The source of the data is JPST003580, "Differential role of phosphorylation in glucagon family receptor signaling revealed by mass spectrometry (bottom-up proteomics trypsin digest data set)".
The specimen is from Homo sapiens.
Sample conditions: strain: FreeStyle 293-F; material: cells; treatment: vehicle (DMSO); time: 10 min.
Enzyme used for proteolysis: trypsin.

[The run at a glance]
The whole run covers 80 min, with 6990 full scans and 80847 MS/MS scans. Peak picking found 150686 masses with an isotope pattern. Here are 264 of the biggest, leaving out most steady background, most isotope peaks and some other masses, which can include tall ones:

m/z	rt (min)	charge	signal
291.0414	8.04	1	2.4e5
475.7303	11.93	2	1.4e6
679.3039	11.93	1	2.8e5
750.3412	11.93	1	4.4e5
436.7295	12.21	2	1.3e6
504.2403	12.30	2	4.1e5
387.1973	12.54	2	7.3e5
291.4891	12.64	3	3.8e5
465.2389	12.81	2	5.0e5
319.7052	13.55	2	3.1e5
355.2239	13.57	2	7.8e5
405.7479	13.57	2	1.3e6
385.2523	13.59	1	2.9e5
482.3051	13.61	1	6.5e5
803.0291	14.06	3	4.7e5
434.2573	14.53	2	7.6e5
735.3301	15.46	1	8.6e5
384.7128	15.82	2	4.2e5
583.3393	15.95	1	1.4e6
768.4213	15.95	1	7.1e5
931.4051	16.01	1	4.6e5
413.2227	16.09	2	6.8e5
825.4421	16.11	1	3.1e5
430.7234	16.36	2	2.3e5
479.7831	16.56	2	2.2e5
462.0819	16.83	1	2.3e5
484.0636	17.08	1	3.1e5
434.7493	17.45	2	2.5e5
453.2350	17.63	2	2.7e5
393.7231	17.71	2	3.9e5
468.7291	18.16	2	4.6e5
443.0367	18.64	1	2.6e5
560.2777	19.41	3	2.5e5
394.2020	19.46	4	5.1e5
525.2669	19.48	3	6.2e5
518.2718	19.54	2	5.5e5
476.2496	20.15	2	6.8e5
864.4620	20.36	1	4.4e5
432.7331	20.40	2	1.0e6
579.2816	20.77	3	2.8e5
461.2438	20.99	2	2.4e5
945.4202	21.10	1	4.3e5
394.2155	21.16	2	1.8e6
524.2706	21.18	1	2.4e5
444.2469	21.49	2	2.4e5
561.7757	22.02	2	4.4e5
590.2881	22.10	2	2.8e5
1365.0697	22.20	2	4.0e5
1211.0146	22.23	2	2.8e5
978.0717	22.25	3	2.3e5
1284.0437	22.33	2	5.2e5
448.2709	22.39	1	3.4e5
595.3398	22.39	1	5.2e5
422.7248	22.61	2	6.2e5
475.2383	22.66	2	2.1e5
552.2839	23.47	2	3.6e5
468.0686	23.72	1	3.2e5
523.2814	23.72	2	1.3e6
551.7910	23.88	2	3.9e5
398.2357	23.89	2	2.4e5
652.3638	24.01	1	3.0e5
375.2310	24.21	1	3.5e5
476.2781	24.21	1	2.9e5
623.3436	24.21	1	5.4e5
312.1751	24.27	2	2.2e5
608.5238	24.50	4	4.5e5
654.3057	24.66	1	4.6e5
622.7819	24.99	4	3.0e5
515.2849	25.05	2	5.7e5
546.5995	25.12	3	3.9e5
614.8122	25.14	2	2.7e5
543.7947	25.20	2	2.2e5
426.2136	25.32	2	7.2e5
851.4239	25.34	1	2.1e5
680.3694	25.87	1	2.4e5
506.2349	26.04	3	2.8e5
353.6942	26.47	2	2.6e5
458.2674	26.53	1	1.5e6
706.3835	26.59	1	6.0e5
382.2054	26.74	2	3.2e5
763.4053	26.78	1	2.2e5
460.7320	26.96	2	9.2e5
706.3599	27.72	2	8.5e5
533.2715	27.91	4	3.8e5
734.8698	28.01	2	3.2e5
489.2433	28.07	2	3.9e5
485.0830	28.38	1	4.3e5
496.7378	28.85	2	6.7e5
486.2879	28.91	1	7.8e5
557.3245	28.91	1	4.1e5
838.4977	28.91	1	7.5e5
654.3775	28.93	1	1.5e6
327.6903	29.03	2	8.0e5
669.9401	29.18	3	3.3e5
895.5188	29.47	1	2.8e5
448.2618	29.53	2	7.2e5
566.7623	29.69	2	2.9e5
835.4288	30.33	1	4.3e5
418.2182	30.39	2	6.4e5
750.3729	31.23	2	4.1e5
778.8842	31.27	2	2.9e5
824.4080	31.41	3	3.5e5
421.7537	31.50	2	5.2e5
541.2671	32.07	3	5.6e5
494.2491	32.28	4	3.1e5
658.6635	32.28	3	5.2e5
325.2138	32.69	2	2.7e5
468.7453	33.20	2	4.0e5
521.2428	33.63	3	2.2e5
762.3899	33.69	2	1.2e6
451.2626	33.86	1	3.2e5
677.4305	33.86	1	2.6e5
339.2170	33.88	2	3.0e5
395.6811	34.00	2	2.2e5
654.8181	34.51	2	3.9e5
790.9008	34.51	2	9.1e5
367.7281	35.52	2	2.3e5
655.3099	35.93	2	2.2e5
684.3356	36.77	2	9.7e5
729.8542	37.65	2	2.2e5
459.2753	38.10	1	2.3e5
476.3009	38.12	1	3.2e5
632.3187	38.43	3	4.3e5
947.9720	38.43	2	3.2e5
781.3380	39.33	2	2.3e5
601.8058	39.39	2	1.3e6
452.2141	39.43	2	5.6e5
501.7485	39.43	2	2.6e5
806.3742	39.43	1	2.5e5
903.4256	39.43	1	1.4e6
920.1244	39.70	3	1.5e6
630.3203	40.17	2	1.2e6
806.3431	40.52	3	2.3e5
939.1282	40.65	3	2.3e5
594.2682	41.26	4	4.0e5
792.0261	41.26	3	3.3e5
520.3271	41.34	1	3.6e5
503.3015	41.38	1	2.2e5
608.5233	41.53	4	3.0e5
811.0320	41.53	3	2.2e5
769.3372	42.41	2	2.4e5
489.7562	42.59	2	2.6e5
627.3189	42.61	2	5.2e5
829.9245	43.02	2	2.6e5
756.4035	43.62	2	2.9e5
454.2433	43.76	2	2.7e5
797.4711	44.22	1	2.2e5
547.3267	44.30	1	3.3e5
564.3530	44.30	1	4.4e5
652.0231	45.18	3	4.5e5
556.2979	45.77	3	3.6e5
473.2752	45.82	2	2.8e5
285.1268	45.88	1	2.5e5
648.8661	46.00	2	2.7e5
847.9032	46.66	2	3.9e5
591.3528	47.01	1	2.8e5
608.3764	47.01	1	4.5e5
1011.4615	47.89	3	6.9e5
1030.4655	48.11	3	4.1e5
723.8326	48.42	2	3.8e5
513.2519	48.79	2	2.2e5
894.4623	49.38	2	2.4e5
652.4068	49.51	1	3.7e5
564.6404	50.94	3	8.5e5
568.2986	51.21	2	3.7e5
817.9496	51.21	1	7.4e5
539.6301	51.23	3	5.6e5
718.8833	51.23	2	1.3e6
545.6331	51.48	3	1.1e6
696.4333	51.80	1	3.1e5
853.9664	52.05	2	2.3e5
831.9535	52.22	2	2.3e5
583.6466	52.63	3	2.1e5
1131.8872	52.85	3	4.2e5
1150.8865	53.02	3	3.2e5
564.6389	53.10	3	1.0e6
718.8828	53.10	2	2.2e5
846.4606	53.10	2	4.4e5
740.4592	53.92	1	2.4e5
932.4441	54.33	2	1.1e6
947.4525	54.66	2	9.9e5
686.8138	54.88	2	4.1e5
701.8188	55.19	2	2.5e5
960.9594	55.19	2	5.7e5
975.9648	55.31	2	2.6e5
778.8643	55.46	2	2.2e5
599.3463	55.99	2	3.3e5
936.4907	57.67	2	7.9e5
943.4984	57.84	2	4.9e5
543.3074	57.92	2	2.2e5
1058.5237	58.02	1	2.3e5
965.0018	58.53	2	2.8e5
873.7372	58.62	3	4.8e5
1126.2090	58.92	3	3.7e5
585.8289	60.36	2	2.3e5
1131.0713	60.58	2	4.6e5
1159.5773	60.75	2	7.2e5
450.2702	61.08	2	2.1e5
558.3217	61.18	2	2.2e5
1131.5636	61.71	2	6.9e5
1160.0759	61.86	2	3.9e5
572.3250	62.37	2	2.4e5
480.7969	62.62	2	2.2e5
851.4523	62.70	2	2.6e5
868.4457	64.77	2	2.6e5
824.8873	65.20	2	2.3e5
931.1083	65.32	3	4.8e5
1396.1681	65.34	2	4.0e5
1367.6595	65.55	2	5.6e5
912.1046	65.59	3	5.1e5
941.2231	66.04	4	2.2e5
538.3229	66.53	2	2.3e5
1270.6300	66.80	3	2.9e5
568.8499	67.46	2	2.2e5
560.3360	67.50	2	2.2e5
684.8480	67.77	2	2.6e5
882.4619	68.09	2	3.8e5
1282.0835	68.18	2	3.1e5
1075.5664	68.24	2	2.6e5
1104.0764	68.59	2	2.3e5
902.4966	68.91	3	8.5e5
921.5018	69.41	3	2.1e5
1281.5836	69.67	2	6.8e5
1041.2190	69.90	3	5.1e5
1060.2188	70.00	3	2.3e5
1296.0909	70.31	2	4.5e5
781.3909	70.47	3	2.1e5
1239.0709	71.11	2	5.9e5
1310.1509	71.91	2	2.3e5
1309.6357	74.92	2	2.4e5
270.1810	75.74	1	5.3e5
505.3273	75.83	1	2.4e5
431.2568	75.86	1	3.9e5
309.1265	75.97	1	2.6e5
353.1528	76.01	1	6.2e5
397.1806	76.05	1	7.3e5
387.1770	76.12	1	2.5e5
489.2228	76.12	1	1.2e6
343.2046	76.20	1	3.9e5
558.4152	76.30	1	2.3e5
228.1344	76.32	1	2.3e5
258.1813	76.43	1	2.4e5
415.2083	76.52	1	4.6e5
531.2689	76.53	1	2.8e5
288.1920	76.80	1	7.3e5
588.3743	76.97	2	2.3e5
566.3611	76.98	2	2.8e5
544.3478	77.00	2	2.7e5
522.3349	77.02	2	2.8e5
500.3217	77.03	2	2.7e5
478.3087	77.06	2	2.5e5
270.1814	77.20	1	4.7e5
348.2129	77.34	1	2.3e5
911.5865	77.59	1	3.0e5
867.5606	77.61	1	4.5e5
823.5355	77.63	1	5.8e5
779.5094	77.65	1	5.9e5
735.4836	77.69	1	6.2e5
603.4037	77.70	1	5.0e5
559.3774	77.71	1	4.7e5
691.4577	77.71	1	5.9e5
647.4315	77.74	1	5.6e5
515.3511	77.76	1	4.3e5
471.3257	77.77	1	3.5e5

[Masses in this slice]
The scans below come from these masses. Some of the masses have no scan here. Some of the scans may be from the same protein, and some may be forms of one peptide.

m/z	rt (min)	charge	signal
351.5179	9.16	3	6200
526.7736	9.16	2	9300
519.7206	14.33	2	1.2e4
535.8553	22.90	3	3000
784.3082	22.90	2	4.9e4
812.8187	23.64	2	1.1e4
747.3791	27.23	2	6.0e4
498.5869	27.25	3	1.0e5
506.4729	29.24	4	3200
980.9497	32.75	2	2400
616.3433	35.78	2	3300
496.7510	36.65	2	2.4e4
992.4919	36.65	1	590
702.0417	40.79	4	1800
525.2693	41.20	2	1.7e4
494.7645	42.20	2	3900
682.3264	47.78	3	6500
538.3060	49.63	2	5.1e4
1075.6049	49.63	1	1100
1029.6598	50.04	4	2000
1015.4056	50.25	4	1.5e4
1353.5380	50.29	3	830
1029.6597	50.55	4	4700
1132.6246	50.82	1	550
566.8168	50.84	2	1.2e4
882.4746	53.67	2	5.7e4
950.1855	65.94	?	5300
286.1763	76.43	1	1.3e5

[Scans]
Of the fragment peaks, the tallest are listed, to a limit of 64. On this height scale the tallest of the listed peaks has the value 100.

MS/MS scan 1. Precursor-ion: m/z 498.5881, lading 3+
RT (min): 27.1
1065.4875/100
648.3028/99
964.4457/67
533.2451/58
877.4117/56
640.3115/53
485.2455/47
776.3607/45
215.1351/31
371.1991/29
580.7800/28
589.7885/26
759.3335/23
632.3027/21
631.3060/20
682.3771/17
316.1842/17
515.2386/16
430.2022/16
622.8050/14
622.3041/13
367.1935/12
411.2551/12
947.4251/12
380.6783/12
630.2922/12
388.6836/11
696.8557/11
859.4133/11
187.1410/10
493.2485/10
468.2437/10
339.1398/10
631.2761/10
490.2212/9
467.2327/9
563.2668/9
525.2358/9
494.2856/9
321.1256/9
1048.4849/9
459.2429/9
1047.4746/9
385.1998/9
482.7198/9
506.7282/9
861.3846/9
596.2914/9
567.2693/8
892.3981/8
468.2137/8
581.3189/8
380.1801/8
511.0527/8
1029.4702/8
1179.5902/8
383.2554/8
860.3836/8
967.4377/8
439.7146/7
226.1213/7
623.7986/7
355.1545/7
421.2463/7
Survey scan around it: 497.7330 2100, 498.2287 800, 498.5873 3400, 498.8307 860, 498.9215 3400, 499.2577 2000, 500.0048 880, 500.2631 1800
Peptide: TLTLTSTQYNSHK (prob. 99%)
Fragment annotation:
y9 1065.4875
y5 648.3028
y8 964.4457
y9^2 533.2451
y7 877.4117
y11^2 640.3115
y4 485.2455
y6 776.3607
b2 215.1351
y3 371.1991
y10-18^2 580.7800
y10^2 589.7885
y6-17 759.3335
y11-18^2 631.3060
b3 316.1842
y7-18^2 430.2022
b4-18 411.2551
y8-17 947.4251
y5-18 630.2922
y6^2 388.6836
y12^2 696.8557
y7-18 859.4133
a2 187.1410
int. NSH 339.1398
y5-17 631.2761
y4-18 467.2327
int. NSH-18 321.1256
y9-18+i 1048.4849
y9-18 1047.4746
y8^2 482.7198
y4-17 468.2137
y7-17 860.3836

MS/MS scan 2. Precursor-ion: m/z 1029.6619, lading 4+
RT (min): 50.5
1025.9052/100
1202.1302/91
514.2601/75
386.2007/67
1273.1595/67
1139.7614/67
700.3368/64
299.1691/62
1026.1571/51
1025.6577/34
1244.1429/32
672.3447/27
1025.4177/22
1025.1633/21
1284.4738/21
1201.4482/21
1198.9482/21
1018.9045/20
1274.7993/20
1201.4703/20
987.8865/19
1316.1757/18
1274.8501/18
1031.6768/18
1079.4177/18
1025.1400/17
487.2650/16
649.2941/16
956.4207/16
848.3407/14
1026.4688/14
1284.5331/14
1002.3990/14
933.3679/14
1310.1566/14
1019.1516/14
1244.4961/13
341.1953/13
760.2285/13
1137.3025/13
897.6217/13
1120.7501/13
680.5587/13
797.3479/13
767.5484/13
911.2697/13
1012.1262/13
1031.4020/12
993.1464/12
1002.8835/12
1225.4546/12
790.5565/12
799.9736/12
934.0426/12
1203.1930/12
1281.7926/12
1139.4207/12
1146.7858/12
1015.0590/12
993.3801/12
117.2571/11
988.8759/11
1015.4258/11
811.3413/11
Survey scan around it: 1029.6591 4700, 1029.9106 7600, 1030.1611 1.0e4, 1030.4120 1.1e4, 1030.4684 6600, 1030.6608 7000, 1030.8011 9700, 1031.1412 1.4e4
Peptide: [+57.0215]-LQSGAWGC[+57.0215]C[+57.0215]PFTQAVC[+57.0215]C[+57.0215]EDHIHC[+57.0215]C[+57.0215]PAGFTC[+57.0215]DTQK (prob. 40%); alternatively another sequence or form (prob. 60%)
From: Progranulin (GRN, P28799), if the peptide is right
Fragment annotation:
b5 514.2601
b3 386.2007
y32^3 1273.1595
b6 700.3368
b2 299.1691
y31^3 1244.1429
a6 672.3447
parent-17^4 1025.4177
parent-18^4 1025.1633
y29^3 1201.4703
y8 956.4207
y11 1284.5331
y31^4 933.3679
y28^3 1139.4207

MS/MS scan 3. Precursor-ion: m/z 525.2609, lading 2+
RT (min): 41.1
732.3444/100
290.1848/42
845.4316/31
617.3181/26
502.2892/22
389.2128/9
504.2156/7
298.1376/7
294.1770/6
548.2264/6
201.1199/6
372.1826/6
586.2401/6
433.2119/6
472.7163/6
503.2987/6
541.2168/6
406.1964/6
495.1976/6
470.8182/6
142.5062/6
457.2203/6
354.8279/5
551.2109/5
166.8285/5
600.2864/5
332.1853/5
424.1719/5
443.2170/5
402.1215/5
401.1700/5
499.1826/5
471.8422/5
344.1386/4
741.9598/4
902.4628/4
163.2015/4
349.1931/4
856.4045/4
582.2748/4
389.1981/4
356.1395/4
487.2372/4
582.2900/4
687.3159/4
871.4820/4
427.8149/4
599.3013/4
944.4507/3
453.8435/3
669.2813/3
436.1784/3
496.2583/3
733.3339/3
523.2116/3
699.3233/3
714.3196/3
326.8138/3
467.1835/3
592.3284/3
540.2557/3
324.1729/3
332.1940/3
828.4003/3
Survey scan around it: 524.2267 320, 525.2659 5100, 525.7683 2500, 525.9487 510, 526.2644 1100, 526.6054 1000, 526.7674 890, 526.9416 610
Peptide: [+57.0215]-FLDDLGNAK (prob. 70%); alternatively another sequence or form (prob. 30%)
From: BAG family molecular chaperone regulator 2 (BAG2, O95816), if the peptide is right
Fragment annotation:
y7 732.3444
a2 290.1848
y8 845.4316
y6 617.3181
y5 502.2892
y4 389.2128
b4 548.2264
y2-17 201.1199
y4-17 372.1826
b3 433.2119
y6-17 600.2864
y6-18 599.3013
y3 332.1940
y8-17 828.4003

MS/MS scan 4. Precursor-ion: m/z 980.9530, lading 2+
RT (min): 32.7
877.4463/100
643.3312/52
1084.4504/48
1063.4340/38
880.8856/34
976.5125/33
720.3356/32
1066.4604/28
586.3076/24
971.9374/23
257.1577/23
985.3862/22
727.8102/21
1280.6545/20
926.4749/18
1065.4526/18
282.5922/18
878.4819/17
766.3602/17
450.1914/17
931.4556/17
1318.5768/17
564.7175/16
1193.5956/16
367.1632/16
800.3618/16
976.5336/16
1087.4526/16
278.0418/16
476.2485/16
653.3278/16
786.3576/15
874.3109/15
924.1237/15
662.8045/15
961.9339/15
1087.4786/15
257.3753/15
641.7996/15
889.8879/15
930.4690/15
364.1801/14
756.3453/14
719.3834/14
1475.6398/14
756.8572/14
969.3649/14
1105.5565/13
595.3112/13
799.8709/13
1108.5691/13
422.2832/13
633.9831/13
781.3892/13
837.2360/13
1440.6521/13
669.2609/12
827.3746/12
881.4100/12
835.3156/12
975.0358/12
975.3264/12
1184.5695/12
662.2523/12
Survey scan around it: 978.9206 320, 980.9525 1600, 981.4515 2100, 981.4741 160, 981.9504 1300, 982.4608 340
Peptide: SLYSAC[+57.0215]SSEVPHGPVDQK (prob. 75%); alternatively another sequence or form (prob. 25%)
From: BAG family molecular chaperone regulator 2 (BAG2, O95816), if the peptide is right
Fragment annotation:
y8 877.4463
y6 643.3312
b10 1084.4504
y16^2 880.8856
y9 976.5125
y13^2 720.3356
b10-18 1066.4604
y5 586.3076
parent-18^2 971.9374
y2-18 257.1577
b9 985.3862
b14-18^2 727.8102
b12 1318.5768
b15^2 786.3576
b3 364.1801
y10 1105.5565

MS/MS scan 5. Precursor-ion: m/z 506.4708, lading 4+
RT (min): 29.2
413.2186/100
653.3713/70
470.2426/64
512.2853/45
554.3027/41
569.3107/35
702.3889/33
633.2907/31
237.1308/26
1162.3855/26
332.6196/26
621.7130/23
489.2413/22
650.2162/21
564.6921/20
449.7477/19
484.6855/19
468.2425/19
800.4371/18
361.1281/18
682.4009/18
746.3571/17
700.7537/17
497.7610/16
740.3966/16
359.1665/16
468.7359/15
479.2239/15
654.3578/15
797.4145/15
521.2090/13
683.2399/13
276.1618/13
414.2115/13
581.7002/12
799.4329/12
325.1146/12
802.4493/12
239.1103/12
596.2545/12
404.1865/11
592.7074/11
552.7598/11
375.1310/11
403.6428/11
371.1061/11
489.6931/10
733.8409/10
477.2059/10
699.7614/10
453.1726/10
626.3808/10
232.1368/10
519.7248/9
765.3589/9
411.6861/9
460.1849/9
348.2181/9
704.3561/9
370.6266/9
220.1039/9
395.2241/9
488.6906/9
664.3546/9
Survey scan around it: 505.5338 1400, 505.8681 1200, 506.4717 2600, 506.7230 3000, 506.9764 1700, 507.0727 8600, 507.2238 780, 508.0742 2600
Peptide: VHC[+57.0215]C[+57.0215]PHGAFC[+57.0215]DLVH[+57.0215]TR (prob. 65%); alternatively another sequence or form (prob. 35%)
From: Progranulin (GRN, P28799), if the peptide is right
Fragment annotation:
y3 470.2426
y4 569.3107
b2 237.1308
y5 682.4009
y7^2 479.2239
y6 797.4145
y2 276.1618
y14^3 596.2545
y8^2 552.7598
y12^2 733.8409
b8^2 460.1849

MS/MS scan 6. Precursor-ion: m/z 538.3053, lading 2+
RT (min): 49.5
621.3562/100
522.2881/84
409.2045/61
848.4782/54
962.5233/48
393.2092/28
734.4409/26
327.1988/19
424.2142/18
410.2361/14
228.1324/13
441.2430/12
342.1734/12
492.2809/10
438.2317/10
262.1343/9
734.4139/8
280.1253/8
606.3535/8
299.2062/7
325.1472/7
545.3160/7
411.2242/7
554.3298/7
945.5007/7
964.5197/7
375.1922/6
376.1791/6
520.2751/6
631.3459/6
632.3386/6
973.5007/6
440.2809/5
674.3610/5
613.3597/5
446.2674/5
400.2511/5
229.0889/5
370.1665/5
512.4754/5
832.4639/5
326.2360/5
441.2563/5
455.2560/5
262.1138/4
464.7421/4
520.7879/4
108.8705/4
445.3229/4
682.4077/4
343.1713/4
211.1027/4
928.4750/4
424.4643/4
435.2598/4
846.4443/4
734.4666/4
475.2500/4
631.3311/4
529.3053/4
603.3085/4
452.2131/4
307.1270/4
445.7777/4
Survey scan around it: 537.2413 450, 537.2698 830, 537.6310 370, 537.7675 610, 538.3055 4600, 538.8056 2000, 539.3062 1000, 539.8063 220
Peptide: LNNLVLFDK (prob. 99%)
From: Small ribosomal subunit protein eS25 (RPS25, P62851)
Fragment annotation:
y5 621.3562
y4 522.2881
y3 409.2045
y7 848.4782
y8 962.5233
y6 734.4409
int. NLV 327.1988
b2 228.1324
int. NNLV 441.2430
b3 342.1734
b4-17 438.2317
y2 262.1343
b3-17 325.1472
b5 554.3298
y8-17 945.5007
int. NLVL 440.2809
b4 455.2560
b2-17 211.1027
int. VLFD 475.2500
parent-18^2 529.3053

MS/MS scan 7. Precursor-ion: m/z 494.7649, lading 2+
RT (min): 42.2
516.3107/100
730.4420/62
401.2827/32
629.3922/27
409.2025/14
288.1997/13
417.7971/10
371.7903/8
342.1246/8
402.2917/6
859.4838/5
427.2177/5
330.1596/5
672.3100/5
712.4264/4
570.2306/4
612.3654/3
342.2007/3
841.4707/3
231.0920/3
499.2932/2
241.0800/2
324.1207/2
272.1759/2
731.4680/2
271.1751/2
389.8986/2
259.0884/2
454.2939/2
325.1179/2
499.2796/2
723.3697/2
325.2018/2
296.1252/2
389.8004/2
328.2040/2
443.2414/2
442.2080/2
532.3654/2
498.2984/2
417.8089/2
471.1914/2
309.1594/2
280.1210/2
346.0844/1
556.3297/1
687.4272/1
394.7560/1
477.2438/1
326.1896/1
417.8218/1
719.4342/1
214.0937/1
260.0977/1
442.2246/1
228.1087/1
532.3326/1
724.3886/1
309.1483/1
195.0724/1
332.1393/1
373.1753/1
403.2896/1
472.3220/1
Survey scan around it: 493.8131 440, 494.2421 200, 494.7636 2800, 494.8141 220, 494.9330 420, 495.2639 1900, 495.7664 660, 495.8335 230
Peptide: EETIDILR (prob. 99%)
From: Protein CIP2A (CIP2A, Q8TCG1)
Fragment annotation:
y4 516.3107
y6 730.4420
y3 401.2827
y5 629.3922
y2 288.1997
b3-18 342.1246
y7 859.4838
y6-18 712.4264
b5-18 570.2306
y5-17 612.3654
int. IDI 342.2007
y7-18 841.4707
a2 231.0920
b2-18 241.0800
y2-17 271.1751
b2 259.0884
y4-17 499.2796
y4-18 498.2984
a3 332.1393

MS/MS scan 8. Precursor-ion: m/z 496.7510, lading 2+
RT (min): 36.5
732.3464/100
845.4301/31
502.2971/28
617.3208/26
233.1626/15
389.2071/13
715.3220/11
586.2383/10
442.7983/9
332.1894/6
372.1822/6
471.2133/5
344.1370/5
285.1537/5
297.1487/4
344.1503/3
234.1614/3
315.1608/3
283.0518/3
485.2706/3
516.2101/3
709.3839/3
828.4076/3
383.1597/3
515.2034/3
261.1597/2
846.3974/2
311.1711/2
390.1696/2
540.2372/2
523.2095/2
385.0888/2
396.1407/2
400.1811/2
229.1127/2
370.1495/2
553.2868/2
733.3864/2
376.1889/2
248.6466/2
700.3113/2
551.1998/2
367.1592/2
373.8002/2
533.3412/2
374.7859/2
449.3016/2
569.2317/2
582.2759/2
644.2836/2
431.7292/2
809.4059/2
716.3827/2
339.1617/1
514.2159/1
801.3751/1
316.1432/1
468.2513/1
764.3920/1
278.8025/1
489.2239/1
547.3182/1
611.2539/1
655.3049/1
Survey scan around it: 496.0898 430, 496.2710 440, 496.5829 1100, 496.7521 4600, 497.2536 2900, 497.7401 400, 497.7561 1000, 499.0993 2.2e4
Peptide: FLDDLGNAK (prob. 99%)
From: BAG family molecular chaperone regulator 2 (BAG2, O95816)
Fragment annotation:
y7 732.3464
y8 845.4301
y5 502.2971
y6 617.3208
a2 233.1626
y4 389.2071
y7-17 715.3220
y3 332.1894
y4-17 372.1822
int. LGN 285.1537
y3-17 315.1608
y5-17 485.2706
y8-17 828.4076
b2 261.1597
b8 846.3974
int. DLGN 400.1811
b3 376.1889

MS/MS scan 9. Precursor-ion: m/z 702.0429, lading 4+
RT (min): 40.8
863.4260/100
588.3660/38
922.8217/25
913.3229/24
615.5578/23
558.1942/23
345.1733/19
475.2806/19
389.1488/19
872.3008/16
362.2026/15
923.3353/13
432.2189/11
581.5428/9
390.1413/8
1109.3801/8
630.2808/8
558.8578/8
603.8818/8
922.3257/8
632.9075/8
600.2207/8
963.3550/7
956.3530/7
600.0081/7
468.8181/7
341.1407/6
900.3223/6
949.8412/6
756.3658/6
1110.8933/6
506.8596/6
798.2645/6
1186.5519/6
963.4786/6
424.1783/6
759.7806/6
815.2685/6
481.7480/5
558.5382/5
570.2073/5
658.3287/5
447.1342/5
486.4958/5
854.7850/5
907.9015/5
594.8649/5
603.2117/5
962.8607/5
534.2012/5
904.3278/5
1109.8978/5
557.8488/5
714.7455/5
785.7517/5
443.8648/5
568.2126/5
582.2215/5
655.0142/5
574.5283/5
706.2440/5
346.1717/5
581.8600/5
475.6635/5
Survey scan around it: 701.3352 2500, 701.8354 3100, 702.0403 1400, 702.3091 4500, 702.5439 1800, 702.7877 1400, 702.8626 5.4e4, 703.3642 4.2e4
Peptide: ATC[+57.0215]C[+57.0215]SDHLHC[+57.0215]C[+57.0215]PQDTVC[+57.0215]DLIQSK (prob. 90%)
From: Progranulin (GRN, P28799)
Fragment annotation:
y7 863.4260
y5 588.3660
b15-18^2 913.3229
y3-17 345.1733
y4 475.2806
y3 362.2026
y7^2 432.2189
b14^3 581.5428
b18^2 1109.3801
b15^2 922.3257
b16-17^2 963.3550
int. PQD 341.1407
y8^2 481.7480
b16-18^2 962.8607

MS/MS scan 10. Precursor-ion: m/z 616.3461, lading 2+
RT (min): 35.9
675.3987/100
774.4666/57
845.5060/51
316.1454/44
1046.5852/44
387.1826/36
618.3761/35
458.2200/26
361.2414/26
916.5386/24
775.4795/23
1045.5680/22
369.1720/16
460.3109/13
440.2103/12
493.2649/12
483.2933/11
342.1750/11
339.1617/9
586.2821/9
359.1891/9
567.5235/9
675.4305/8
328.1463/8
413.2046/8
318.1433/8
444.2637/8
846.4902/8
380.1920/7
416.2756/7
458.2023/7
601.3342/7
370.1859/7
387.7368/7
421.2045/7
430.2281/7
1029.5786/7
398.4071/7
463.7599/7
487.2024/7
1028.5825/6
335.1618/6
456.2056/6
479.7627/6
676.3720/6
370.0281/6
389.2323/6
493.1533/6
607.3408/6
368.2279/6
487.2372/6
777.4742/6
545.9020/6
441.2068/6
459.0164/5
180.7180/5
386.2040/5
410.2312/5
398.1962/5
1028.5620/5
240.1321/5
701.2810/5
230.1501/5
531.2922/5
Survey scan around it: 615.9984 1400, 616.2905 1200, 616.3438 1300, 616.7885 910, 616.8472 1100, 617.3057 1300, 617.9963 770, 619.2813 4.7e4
Peptide: SVEAAVGGTVTIK (prob. 99%)
Fragment annotation:
y7 675.3987
y8 774.4666
y9 845.5060
b3 316.1454
b4 387.1826
y6 618.3761
b5 458.2200
y3 361.2414
y10 916.5386
b4-18 369.1720
y4 460.3109
b5-18 440.2103
a4 359.1891
y8^2 387.7368
a5 430.2281
parent-18^2 607.3408
y11-17 1028.5620

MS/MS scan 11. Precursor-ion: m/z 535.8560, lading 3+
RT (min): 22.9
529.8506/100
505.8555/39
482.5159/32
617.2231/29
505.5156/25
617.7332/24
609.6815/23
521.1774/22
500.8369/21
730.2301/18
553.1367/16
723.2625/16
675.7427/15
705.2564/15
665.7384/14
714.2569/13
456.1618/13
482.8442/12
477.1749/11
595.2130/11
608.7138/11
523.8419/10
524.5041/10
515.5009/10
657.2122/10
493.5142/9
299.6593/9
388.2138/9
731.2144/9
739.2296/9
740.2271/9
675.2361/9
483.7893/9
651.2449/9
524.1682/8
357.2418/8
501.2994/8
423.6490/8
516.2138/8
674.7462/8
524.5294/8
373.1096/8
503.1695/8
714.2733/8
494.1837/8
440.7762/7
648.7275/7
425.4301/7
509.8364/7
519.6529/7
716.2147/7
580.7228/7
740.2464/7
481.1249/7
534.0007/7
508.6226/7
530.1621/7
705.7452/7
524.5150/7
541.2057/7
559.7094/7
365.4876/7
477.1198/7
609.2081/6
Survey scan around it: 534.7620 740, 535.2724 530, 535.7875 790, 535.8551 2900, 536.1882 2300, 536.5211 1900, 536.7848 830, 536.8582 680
Peptide: C[+57.0215]PDGSTC[+57.0215]C[+57.0215]ELPSGK, carrying a calcium ion in place of two protons (+37.947 Da) at an undetermined site (prob. 40%); alternatively another sequence or form (prob. 60%)
From: Progranulin (GRN, P28799), if the peptide is right
Fragment annotation:
parent-18^3 529.8506
y11^2 617.2231
y13^2 723.2625
y12-18^2 665.7384
y13-18^2 714.2569
y11-17^2 608.7138
y4 388.2138
y5 501.2994
b3 373.1096

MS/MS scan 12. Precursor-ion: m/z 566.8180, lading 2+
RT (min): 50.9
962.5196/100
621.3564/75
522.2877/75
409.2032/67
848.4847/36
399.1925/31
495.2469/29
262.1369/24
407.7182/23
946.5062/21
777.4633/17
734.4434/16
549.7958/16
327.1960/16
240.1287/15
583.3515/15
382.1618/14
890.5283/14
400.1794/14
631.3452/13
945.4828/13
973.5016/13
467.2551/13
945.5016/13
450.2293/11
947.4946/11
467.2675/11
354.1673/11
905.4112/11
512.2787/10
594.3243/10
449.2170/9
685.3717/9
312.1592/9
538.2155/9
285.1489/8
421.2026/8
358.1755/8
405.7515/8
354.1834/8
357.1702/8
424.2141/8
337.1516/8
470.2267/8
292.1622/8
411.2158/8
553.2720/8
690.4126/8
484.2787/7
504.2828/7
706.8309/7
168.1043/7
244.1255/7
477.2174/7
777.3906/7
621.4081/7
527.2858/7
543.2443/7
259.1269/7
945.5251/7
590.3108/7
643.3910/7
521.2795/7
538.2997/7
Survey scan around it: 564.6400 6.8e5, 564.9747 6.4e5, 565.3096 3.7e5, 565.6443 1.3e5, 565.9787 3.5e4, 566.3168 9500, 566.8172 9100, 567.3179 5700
Compared with scan 6, the neutral mass is about 57.03 Da heavier. Shared peaks include scan 6's y2, y3, y4, y5, y6, y7 and y8. Moved by the same mass: that scan's b3 to 399.1925, b4 to 512.2787.
Peptide: [+57.0215]-LNNLVLFDK (prob. 85%); alternatively another sequence or form (prob. 15%)
From: Small ribosomal subunit protein eS25 (RPS25, P62851)
Fragment annotation:
y8 962.5196
y5 621.3564
y4 522.2877
y3 409.2032
y7 848.4847
b3 399.1925
b4-17 495.2469
y2 262.1369
y6 734.4434
b3-17 382.1618
y8-17 945.5016
b4 512.2787
b5-17 594.3243
b2 285.1489
y4-18 504.2828
y2-18 244.1255

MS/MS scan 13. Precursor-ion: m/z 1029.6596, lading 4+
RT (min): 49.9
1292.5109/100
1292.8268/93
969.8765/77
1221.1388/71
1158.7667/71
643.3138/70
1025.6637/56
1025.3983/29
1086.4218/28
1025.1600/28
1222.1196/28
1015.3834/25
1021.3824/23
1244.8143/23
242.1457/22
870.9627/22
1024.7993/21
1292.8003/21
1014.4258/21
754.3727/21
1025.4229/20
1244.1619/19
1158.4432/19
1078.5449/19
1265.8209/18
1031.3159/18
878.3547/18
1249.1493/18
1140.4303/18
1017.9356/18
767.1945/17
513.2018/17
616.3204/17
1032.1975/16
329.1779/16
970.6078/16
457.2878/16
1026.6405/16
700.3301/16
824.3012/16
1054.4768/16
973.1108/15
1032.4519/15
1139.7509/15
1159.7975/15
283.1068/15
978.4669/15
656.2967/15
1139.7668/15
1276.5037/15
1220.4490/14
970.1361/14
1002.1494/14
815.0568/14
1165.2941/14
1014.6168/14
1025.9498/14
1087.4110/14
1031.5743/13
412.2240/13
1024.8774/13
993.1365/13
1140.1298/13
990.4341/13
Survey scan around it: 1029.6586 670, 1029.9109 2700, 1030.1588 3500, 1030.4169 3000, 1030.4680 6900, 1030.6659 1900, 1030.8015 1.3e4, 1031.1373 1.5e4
Peptide: unknown

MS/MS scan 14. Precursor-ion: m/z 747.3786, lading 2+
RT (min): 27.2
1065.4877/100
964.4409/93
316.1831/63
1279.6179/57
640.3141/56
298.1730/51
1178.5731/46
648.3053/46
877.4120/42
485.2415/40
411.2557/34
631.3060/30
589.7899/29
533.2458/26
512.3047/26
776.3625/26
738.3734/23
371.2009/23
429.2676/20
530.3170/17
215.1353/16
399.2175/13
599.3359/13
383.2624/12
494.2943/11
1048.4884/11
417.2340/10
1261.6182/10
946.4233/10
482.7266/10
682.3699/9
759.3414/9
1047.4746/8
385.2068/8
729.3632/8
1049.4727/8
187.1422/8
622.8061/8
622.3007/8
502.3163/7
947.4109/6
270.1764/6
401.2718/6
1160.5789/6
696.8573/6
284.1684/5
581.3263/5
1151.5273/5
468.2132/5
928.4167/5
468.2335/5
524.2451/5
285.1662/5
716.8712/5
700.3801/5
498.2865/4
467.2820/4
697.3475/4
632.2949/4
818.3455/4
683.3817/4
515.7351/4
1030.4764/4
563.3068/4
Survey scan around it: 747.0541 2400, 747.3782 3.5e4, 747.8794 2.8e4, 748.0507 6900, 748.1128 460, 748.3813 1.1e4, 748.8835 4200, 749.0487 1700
Same neutral mass as scan 1, in a different charge state and at about the same time. The peaks in common include that scan's y7, y8, y8^2, y9, y9^2, y10^2, y11^2 and y12^2.
Peptide: TLTLTSTQYNSHK (prob. 99%)
Fragment annotation:
y9 1065.4877
y8 964.4409
b3 316.1831
y11 1279.6179
y11^2 640.3141
b3-18 298.1730
y10 1178.5731
y5 648.3053
y7 877.4120
y4 485.2415
b4-18 411.2557
y11-18^2 631.3060
y10^2 589.7899
y9^2 533.2458
b5-18 512.3047
y6 776.3625
parent-18^2 738.3734
y3 371.2009
b4 429.2676
b5 530.3170
b2 215.1353
b6-18 599.3359
y11-18 1261.6182
y8-18 946.4233
y8^2 482.7266
y6-17 759.3414
y9-18 1047.4746
a2 187.1422
a5 502.3163
y8-17 947.4109
a4 401.2718
y12^2 696.8573
y2 284.1684
y4-17 468.2132
y9-18^2 524.2451
b7-18 700.3801

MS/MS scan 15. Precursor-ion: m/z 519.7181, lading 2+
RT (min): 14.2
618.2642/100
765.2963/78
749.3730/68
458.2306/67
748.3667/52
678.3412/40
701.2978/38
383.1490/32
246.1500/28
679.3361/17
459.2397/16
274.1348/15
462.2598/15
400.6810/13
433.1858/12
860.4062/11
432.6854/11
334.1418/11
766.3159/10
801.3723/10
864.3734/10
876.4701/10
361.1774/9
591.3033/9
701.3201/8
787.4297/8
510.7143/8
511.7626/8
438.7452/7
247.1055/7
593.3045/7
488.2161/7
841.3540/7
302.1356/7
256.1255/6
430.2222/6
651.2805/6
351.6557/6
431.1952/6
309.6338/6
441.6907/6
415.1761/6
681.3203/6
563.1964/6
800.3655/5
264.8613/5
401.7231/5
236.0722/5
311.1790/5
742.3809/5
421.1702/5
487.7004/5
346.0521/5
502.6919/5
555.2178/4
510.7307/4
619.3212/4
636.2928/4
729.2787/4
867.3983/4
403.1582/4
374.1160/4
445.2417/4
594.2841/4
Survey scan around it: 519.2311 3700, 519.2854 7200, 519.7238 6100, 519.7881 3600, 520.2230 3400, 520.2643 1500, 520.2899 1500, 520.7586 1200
Peptide: SSVM[+15.9949]C[+57.0215]PDAR (prob. 99%)
From: Progranulin (GRN, P28799)
Fragment annotation:
y5 618.2642
y6 765.2963
y4 458.2306
y6-64 701.2978
y6^2 383.1490
y2 246.1500
b3 274.1348
y7^2+i 433.1858
y7^2 432.6854
int. SVM[+15.9949] 334.1418
y7 864.3734
y3 361.1774
parent-18^2 510.7143
b3-18 256.1255
y5^2 309.6338
b5-18 563.1964
y7-64 800.3655
b4 421.1702
b7-64 729.2787
b4-18 403.1582

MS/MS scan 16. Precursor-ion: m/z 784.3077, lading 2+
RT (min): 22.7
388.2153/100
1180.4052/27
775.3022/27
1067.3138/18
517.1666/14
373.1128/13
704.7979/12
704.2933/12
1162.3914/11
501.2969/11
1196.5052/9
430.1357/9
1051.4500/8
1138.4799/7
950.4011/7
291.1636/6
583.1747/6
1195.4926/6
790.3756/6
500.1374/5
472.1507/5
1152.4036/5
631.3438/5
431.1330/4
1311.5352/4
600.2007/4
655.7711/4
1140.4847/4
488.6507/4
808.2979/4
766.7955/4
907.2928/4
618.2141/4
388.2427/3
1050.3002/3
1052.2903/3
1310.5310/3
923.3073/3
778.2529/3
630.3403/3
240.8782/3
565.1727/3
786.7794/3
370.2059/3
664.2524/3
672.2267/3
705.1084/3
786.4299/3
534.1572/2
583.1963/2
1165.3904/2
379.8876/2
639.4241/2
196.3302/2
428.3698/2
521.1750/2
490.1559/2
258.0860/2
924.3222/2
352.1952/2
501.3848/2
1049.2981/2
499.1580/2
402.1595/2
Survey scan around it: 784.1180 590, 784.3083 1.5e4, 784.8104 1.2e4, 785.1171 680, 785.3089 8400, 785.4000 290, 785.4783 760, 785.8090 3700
Peptide: C[+57.0215]PDGSTC[+57.0215]C[+57.0215]ELPSGK (prob. 99%)
From: Progranulin (GRN, P28799)
Fragment annotation:
y4 388.2153
b10 1180.4052
parent-18^2 775.3022
b9 1067.3138
b5 517.1666
b3 373.1128
y13^2+i 704.7979
y13^2 704.2933
b10-18 1162.3914
y5 501.2969
b4 430.1357
y9 1051.4500
y10 1138.4799
y8 950.4011
y3 291.1636
y11 1195.4926
y7 790.3756
a10 1152.4036
y12+i 1311.5352
b6-18 600.2007
y12^2 655.7711
b6 618.2141
y12 1310.5310
b7 778.2529
y6 630.3403
y4-18 370.2059
b2 258.0860
b9-18 1049.2981
b5-18 499.1580

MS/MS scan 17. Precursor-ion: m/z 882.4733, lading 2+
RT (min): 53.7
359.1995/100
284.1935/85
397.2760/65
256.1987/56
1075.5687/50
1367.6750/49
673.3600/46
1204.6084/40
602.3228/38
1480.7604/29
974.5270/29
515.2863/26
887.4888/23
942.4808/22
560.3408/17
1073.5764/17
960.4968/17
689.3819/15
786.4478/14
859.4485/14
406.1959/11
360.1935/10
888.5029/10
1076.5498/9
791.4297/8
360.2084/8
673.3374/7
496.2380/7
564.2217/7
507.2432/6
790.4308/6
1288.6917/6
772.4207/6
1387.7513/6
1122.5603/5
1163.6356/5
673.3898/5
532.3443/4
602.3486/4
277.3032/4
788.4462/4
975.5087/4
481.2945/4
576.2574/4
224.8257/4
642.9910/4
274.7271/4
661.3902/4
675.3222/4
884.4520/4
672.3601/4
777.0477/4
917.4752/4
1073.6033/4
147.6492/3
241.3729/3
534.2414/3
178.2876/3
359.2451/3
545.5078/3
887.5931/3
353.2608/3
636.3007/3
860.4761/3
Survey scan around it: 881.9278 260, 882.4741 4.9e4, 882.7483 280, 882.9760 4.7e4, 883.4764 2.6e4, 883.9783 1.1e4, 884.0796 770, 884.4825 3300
Peptide: no confident match

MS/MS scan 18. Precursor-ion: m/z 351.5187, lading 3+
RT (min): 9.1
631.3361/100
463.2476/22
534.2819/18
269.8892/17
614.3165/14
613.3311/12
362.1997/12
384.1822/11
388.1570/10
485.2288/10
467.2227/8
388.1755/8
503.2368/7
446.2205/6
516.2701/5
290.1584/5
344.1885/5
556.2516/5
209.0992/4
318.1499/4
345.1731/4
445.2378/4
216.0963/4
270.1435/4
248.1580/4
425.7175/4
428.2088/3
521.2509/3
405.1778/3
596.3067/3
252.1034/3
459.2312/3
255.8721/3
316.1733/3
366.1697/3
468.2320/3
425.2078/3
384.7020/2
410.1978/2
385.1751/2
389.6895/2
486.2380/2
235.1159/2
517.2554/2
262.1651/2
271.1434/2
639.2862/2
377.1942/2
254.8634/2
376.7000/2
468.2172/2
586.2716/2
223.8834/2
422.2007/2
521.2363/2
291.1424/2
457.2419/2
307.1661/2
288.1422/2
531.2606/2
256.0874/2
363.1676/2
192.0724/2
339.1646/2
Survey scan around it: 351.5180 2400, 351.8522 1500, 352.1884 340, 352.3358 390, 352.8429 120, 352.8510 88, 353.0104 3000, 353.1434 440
Peptide: NVAHPATNTK (prob. 99%)
Fragment annotation:
y6 631.3361
y4 463.2476
y5 534.2819
y6-17 614.3165
y6-18 613.3311
y3 362.1997
int. PATN 384.1822
int. PATNT 485.2288
y4-17 446.2205
y5-18 516.2701
y3-18 344.1885
y3-17 345.1731
y4-18 445.2378
int. TN 216.0963
int. PAT 270.1435
y2 248.1580
b4-17 405.1778
y6^2 316.1733
y7^2 384.7020
int. HP 235.1159
y5-17 517.2554
y6-18^2 307.1661

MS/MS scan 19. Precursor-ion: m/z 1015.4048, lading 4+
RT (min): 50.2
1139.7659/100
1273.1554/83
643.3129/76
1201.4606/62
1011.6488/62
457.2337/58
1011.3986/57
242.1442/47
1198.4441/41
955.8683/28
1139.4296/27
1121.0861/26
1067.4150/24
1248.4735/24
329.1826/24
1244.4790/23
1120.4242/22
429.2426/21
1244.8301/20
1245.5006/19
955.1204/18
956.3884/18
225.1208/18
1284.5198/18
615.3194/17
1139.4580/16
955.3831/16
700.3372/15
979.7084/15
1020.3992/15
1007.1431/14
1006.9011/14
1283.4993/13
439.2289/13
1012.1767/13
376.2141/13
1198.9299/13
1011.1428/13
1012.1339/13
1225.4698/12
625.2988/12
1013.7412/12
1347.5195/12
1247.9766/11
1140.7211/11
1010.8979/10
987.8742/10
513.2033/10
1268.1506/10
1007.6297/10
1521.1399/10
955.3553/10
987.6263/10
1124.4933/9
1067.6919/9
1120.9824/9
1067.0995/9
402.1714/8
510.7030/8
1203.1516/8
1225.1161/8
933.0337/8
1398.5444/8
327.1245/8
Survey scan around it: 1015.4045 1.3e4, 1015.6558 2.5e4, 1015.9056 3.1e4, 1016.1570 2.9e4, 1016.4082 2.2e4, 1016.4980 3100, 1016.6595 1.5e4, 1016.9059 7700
Peptide: LQSGAWGC[+57.0215]C[+57.0215]PFTQAVC[+57.0215]C[+57.0215]EDHIHC[+57.0215]C[+57.0215]PAGFTC[+57.0215]DTQK (prob. 90%)
From: Progranulin (GRN, P28799)
Fragment annotation:
y28^3+i 1139.7659
y32^3 1273.1554
b6 643.3129
y29^3 1201.4606
b5 457.2337
b25^3 1011.3986
b2 242.1442
y19^2 1198.4441
y28^3 1139.4296
y20^2+i 1248.4735
b3 329.1826
y27^3 1120.4242
a5 429.2426
y32^4 955.1204
y8 956.3884
b2-17 225.1208
y11 1284.5198
a6 615.3194
b7 700.3372
b9 1020.3992
y21^2 1283.4993
b5-18 439.2289
y3 376.2141
parent-17^4 1011.1428
b6-18 625.2988
y25^3 1013.7412
y22^2 1347.5195
y20^2 1247.9766
parent-18^4 1010.8979
y10 1124.4933
y26^3 1067.0995
int. SGAW 402.1714
y30^3 1225.1161

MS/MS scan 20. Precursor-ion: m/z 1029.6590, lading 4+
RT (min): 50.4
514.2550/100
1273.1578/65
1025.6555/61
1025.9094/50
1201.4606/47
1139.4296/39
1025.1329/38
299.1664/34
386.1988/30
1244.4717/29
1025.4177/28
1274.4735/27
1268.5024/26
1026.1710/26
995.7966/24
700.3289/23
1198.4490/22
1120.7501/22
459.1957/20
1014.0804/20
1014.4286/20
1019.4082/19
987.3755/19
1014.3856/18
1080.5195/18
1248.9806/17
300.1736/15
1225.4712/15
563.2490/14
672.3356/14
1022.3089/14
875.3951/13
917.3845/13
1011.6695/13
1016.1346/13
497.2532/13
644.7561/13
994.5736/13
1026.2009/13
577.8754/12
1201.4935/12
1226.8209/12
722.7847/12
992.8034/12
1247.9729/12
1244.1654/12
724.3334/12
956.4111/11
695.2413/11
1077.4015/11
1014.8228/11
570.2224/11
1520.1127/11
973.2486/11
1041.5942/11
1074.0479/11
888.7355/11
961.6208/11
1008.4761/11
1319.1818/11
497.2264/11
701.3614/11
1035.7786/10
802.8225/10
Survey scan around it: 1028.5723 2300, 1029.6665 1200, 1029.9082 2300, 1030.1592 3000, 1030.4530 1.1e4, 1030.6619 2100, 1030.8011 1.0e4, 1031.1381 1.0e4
Peptide: [+57.0215]-LQSGAWGC[+57.0215]C[+57.0215]PFTQAVC[+57.0215]C[+57.0215]EDHIHC[+57.0215]C[+57.0215]PAGFTC[+57.0215]DTQK (prob. 35%); alternatively another sequence or form (prob. 65%)
From: Progranulin (GRN, P28799), if the peptide is right
Fragment annotation:
b5 514.2550
y32^3 1273.1578
y29^3 1201.4606
y28^3 1139.4296
b2 299.1664
b3 386.1988
parent-17^4 1025.4177
y21-18^2 1274.4735
b6 700.3289
y19^2 1198.4490
int. QAVC[+57.0215] 459.1957
b8 917.3845
y12^2 722.7847
y20^2 1247.9729
y31^3 1244.1654
y8 956.4111
b9 1077.4015
y25^2 1520.1127
b5-17 497.2264

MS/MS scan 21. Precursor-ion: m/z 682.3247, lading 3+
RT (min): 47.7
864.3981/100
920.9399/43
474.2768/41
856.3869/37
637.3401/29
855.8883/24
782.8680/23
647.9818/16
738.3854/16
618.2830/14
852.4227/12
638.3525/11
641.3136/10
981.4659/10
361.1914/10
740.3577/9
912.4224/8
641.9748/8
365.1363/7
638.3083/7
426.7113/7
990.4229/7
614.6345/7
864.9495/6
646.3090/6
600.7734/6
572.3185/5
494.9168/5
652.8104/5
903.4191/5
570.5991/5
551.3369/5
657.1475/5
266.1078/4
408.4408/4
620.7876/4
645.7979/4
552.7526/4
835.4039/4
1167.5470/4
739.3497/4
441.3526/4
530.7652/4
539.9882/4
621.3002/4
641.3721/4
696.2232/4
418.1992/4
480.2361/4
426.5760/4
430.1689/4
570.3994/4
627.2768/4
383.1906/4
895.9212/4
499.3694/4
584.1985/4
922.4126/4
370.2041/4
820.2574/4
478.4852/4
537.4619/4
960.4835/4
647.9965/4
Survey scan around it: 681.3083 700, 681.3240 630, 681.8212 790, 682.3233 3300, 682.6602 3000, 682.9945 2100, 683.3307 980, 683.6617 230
Peptide: [+57.0215]-VLYSNMLGEENTYLWR (prob. 40%); alternatively another sequence or form (prob. 60%)
From: Solute carrier family 25 member 3 (SLC25A3, Q00325), if the peptide is right
Fragment annotation:
y3 474.2768
y4 637.3401
y5 738.3854
y6 852.4227
y7 981.4659
y2 361.1914
y6^2 426.7113
y6-17 835.4039
y9 1167.5470
y6-17^2 418.1992

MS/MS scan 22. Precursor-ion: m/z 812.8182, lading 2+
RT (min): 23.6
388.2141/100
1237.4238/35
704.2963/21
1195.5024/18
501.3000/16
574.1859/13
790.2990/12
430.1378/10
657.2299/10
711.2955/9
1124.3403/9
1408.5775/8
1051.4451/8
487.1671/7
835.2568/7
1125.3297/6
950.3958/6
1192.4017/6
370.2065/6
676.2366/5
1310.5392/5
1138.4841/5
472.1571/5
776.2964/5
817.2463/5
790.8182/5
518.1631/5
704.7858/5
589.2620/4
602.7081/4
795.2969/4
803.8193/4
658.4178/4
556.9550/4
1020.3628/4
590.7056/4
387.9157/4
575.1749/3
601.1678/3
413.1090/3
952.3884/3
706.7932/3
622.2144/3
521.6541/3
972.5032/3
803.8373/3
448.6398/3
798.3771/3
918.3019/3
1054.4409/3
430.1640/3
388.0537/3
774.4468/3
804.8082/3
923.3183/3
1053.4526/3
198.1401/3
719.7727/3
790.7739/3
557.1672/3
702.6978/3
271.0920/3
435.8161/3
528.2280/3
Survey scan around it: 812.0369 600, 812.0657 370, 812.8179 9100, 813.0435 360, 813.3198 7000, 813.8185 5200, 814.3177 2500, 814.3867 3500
Relative to scan 16, the neutral mass is about 57.02 Da heavier. Recurring here: that scan's y4, y5, y8, y9, y10, y11, y12 and y13^2. Shifted by that mass: that scan's b3 to 430.1378, b4 to 487.1671, b5 to 574.1859, b7 to 835.2568, b9 to 1124.3403.
Peptide: [+57.0215]-C[+57.0215]PDGSTC[+57.0215]C[+57.0215]ELPSGK (prob. 90%)
From: Progranulin (GRN, P28799)
Fragment annotation:
y4 388.2141
b10 1237.4238
y13^2 704.2963
y11 1195.5024
y5 501.3000
b5 574.1859
b3 430.1378
b6-18 657.2299
b9 1124.3403
y9 1051.4451
b4 487.1671
b7 835.2568
y8 950.3958
y4-18 370.2065
y12 1310.5392
y10 1138.4841
b7-18 817.2463
y11-18^2 589.2620
parent-18^2 803.8193

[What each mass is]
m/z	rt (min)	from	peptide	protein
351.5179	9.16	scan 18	NVAHPATNTK	-
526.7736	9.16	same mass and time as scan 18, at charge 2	NVAHPATNTK	-
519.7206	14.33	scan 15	SSVM[+15.9949]C[+57.0215]PDAR	GRN
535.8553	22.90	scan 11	C[+57.0215]PDGSTC[+57.0215]C[+57.0215]ELPSGK and a calcium ion in place of two protons (+37.947 Da), position not fixed by the fragments (only a guess)	GRN, if the peptide is right
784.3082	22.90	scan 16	C[+57.0215]PDGSTC[+57.0215]C[+57.0215]ELPSGK	GRN
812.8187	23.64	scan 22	[+57.0215]-C[+57.0215]PDGSTC[+57.0215]C[+57.0215]ELPSGK	GRN
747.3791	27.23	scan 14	TLTLTSTQYNSHK	-
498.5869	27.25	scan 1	TLTLTSTQYNSHK	-
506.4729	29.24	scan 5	VHC[+57.0215]C[+57.0215]PHGAFC[+57.0215]DLVH[+57.0215]TR (uncertain)	GRN, if the peptide is right
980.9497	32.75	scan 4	SLYSAC[+57.0215]SSEVPHGPVDQK (uncertain)	BAG2, if the peptide is right
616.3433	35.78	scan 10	SVEAAVGGTVTIK	-
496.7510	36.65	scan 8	FLDDLGNAK	BAG2
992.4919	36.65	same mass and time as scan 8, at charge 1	FLDDLGNAK	BAG2
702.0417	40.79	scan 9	ATC[+57.0215]C[+57.0215]SDHLHC[+57.0215]C[+57.0215]PQDTVC[+57.0215]DLIQSK	GRN
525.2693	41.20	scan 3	[+57.0215]-FLDDLGNAK (uncertain)	BAG2, if the peptide is right
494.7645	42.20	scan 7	EETIDILR	CIP2A
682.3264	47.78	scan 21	[+57.0215]-VLYSNMLGEENTYLWR (only a guess)	SLC25A3, if the peptide is right
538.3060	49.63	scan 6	LNNLVLFDK	RPS25
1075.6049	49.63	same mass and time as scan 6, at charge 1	LNNLVLFDK	RPS25
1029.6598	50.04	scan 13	not assigned	-
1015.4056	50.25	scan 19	LQSGAWGC[+57.0215]C[+57.0215]PFTQAVC[+57.0215]C[+57.0215]EDHIHC[+57.0215]C[+57.0215]PAGFTC[+57.0215]DTQK	GRN
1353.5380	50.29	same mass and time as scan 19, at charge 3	LQSGAWGC[+57.0215]C[+57.0215]PFTQAVC[+57.0215]C[+57.0215]EDHIHC[+57.0215]C[+57.0215]PAGFTC[+57.0215]DTQK	GRN
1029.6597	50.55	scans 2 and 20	[+57.0215]-LQSGAWGC[+57.0215]C[+57.0215]PFTQAVC[+57.0215]C[+57.0215]EDHIHC[+57.0215]C[+57.0215]PAGFTC[+57.0215]DTQK (only a guess)	GRN, if the peptide is right
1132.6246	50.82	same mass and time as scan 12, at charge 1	[+57.0215]-LNNLVLFDK	RPS25
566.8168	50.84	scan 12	[+57.0215]-LNNLVLFDK	RPS25
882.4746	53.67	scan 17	not assigned	-
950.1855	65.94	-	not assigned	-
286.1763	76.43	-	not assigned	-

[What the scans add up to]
- Scans 9, 15, 16, 19 and 22: 4 peptides of Progranulin (GRN, P28799). These scans cover residues 204-212, 215-228, 237-259 and 299-332 of its 593 residues. Scans 2, 5, 11 and 20 may belong here too.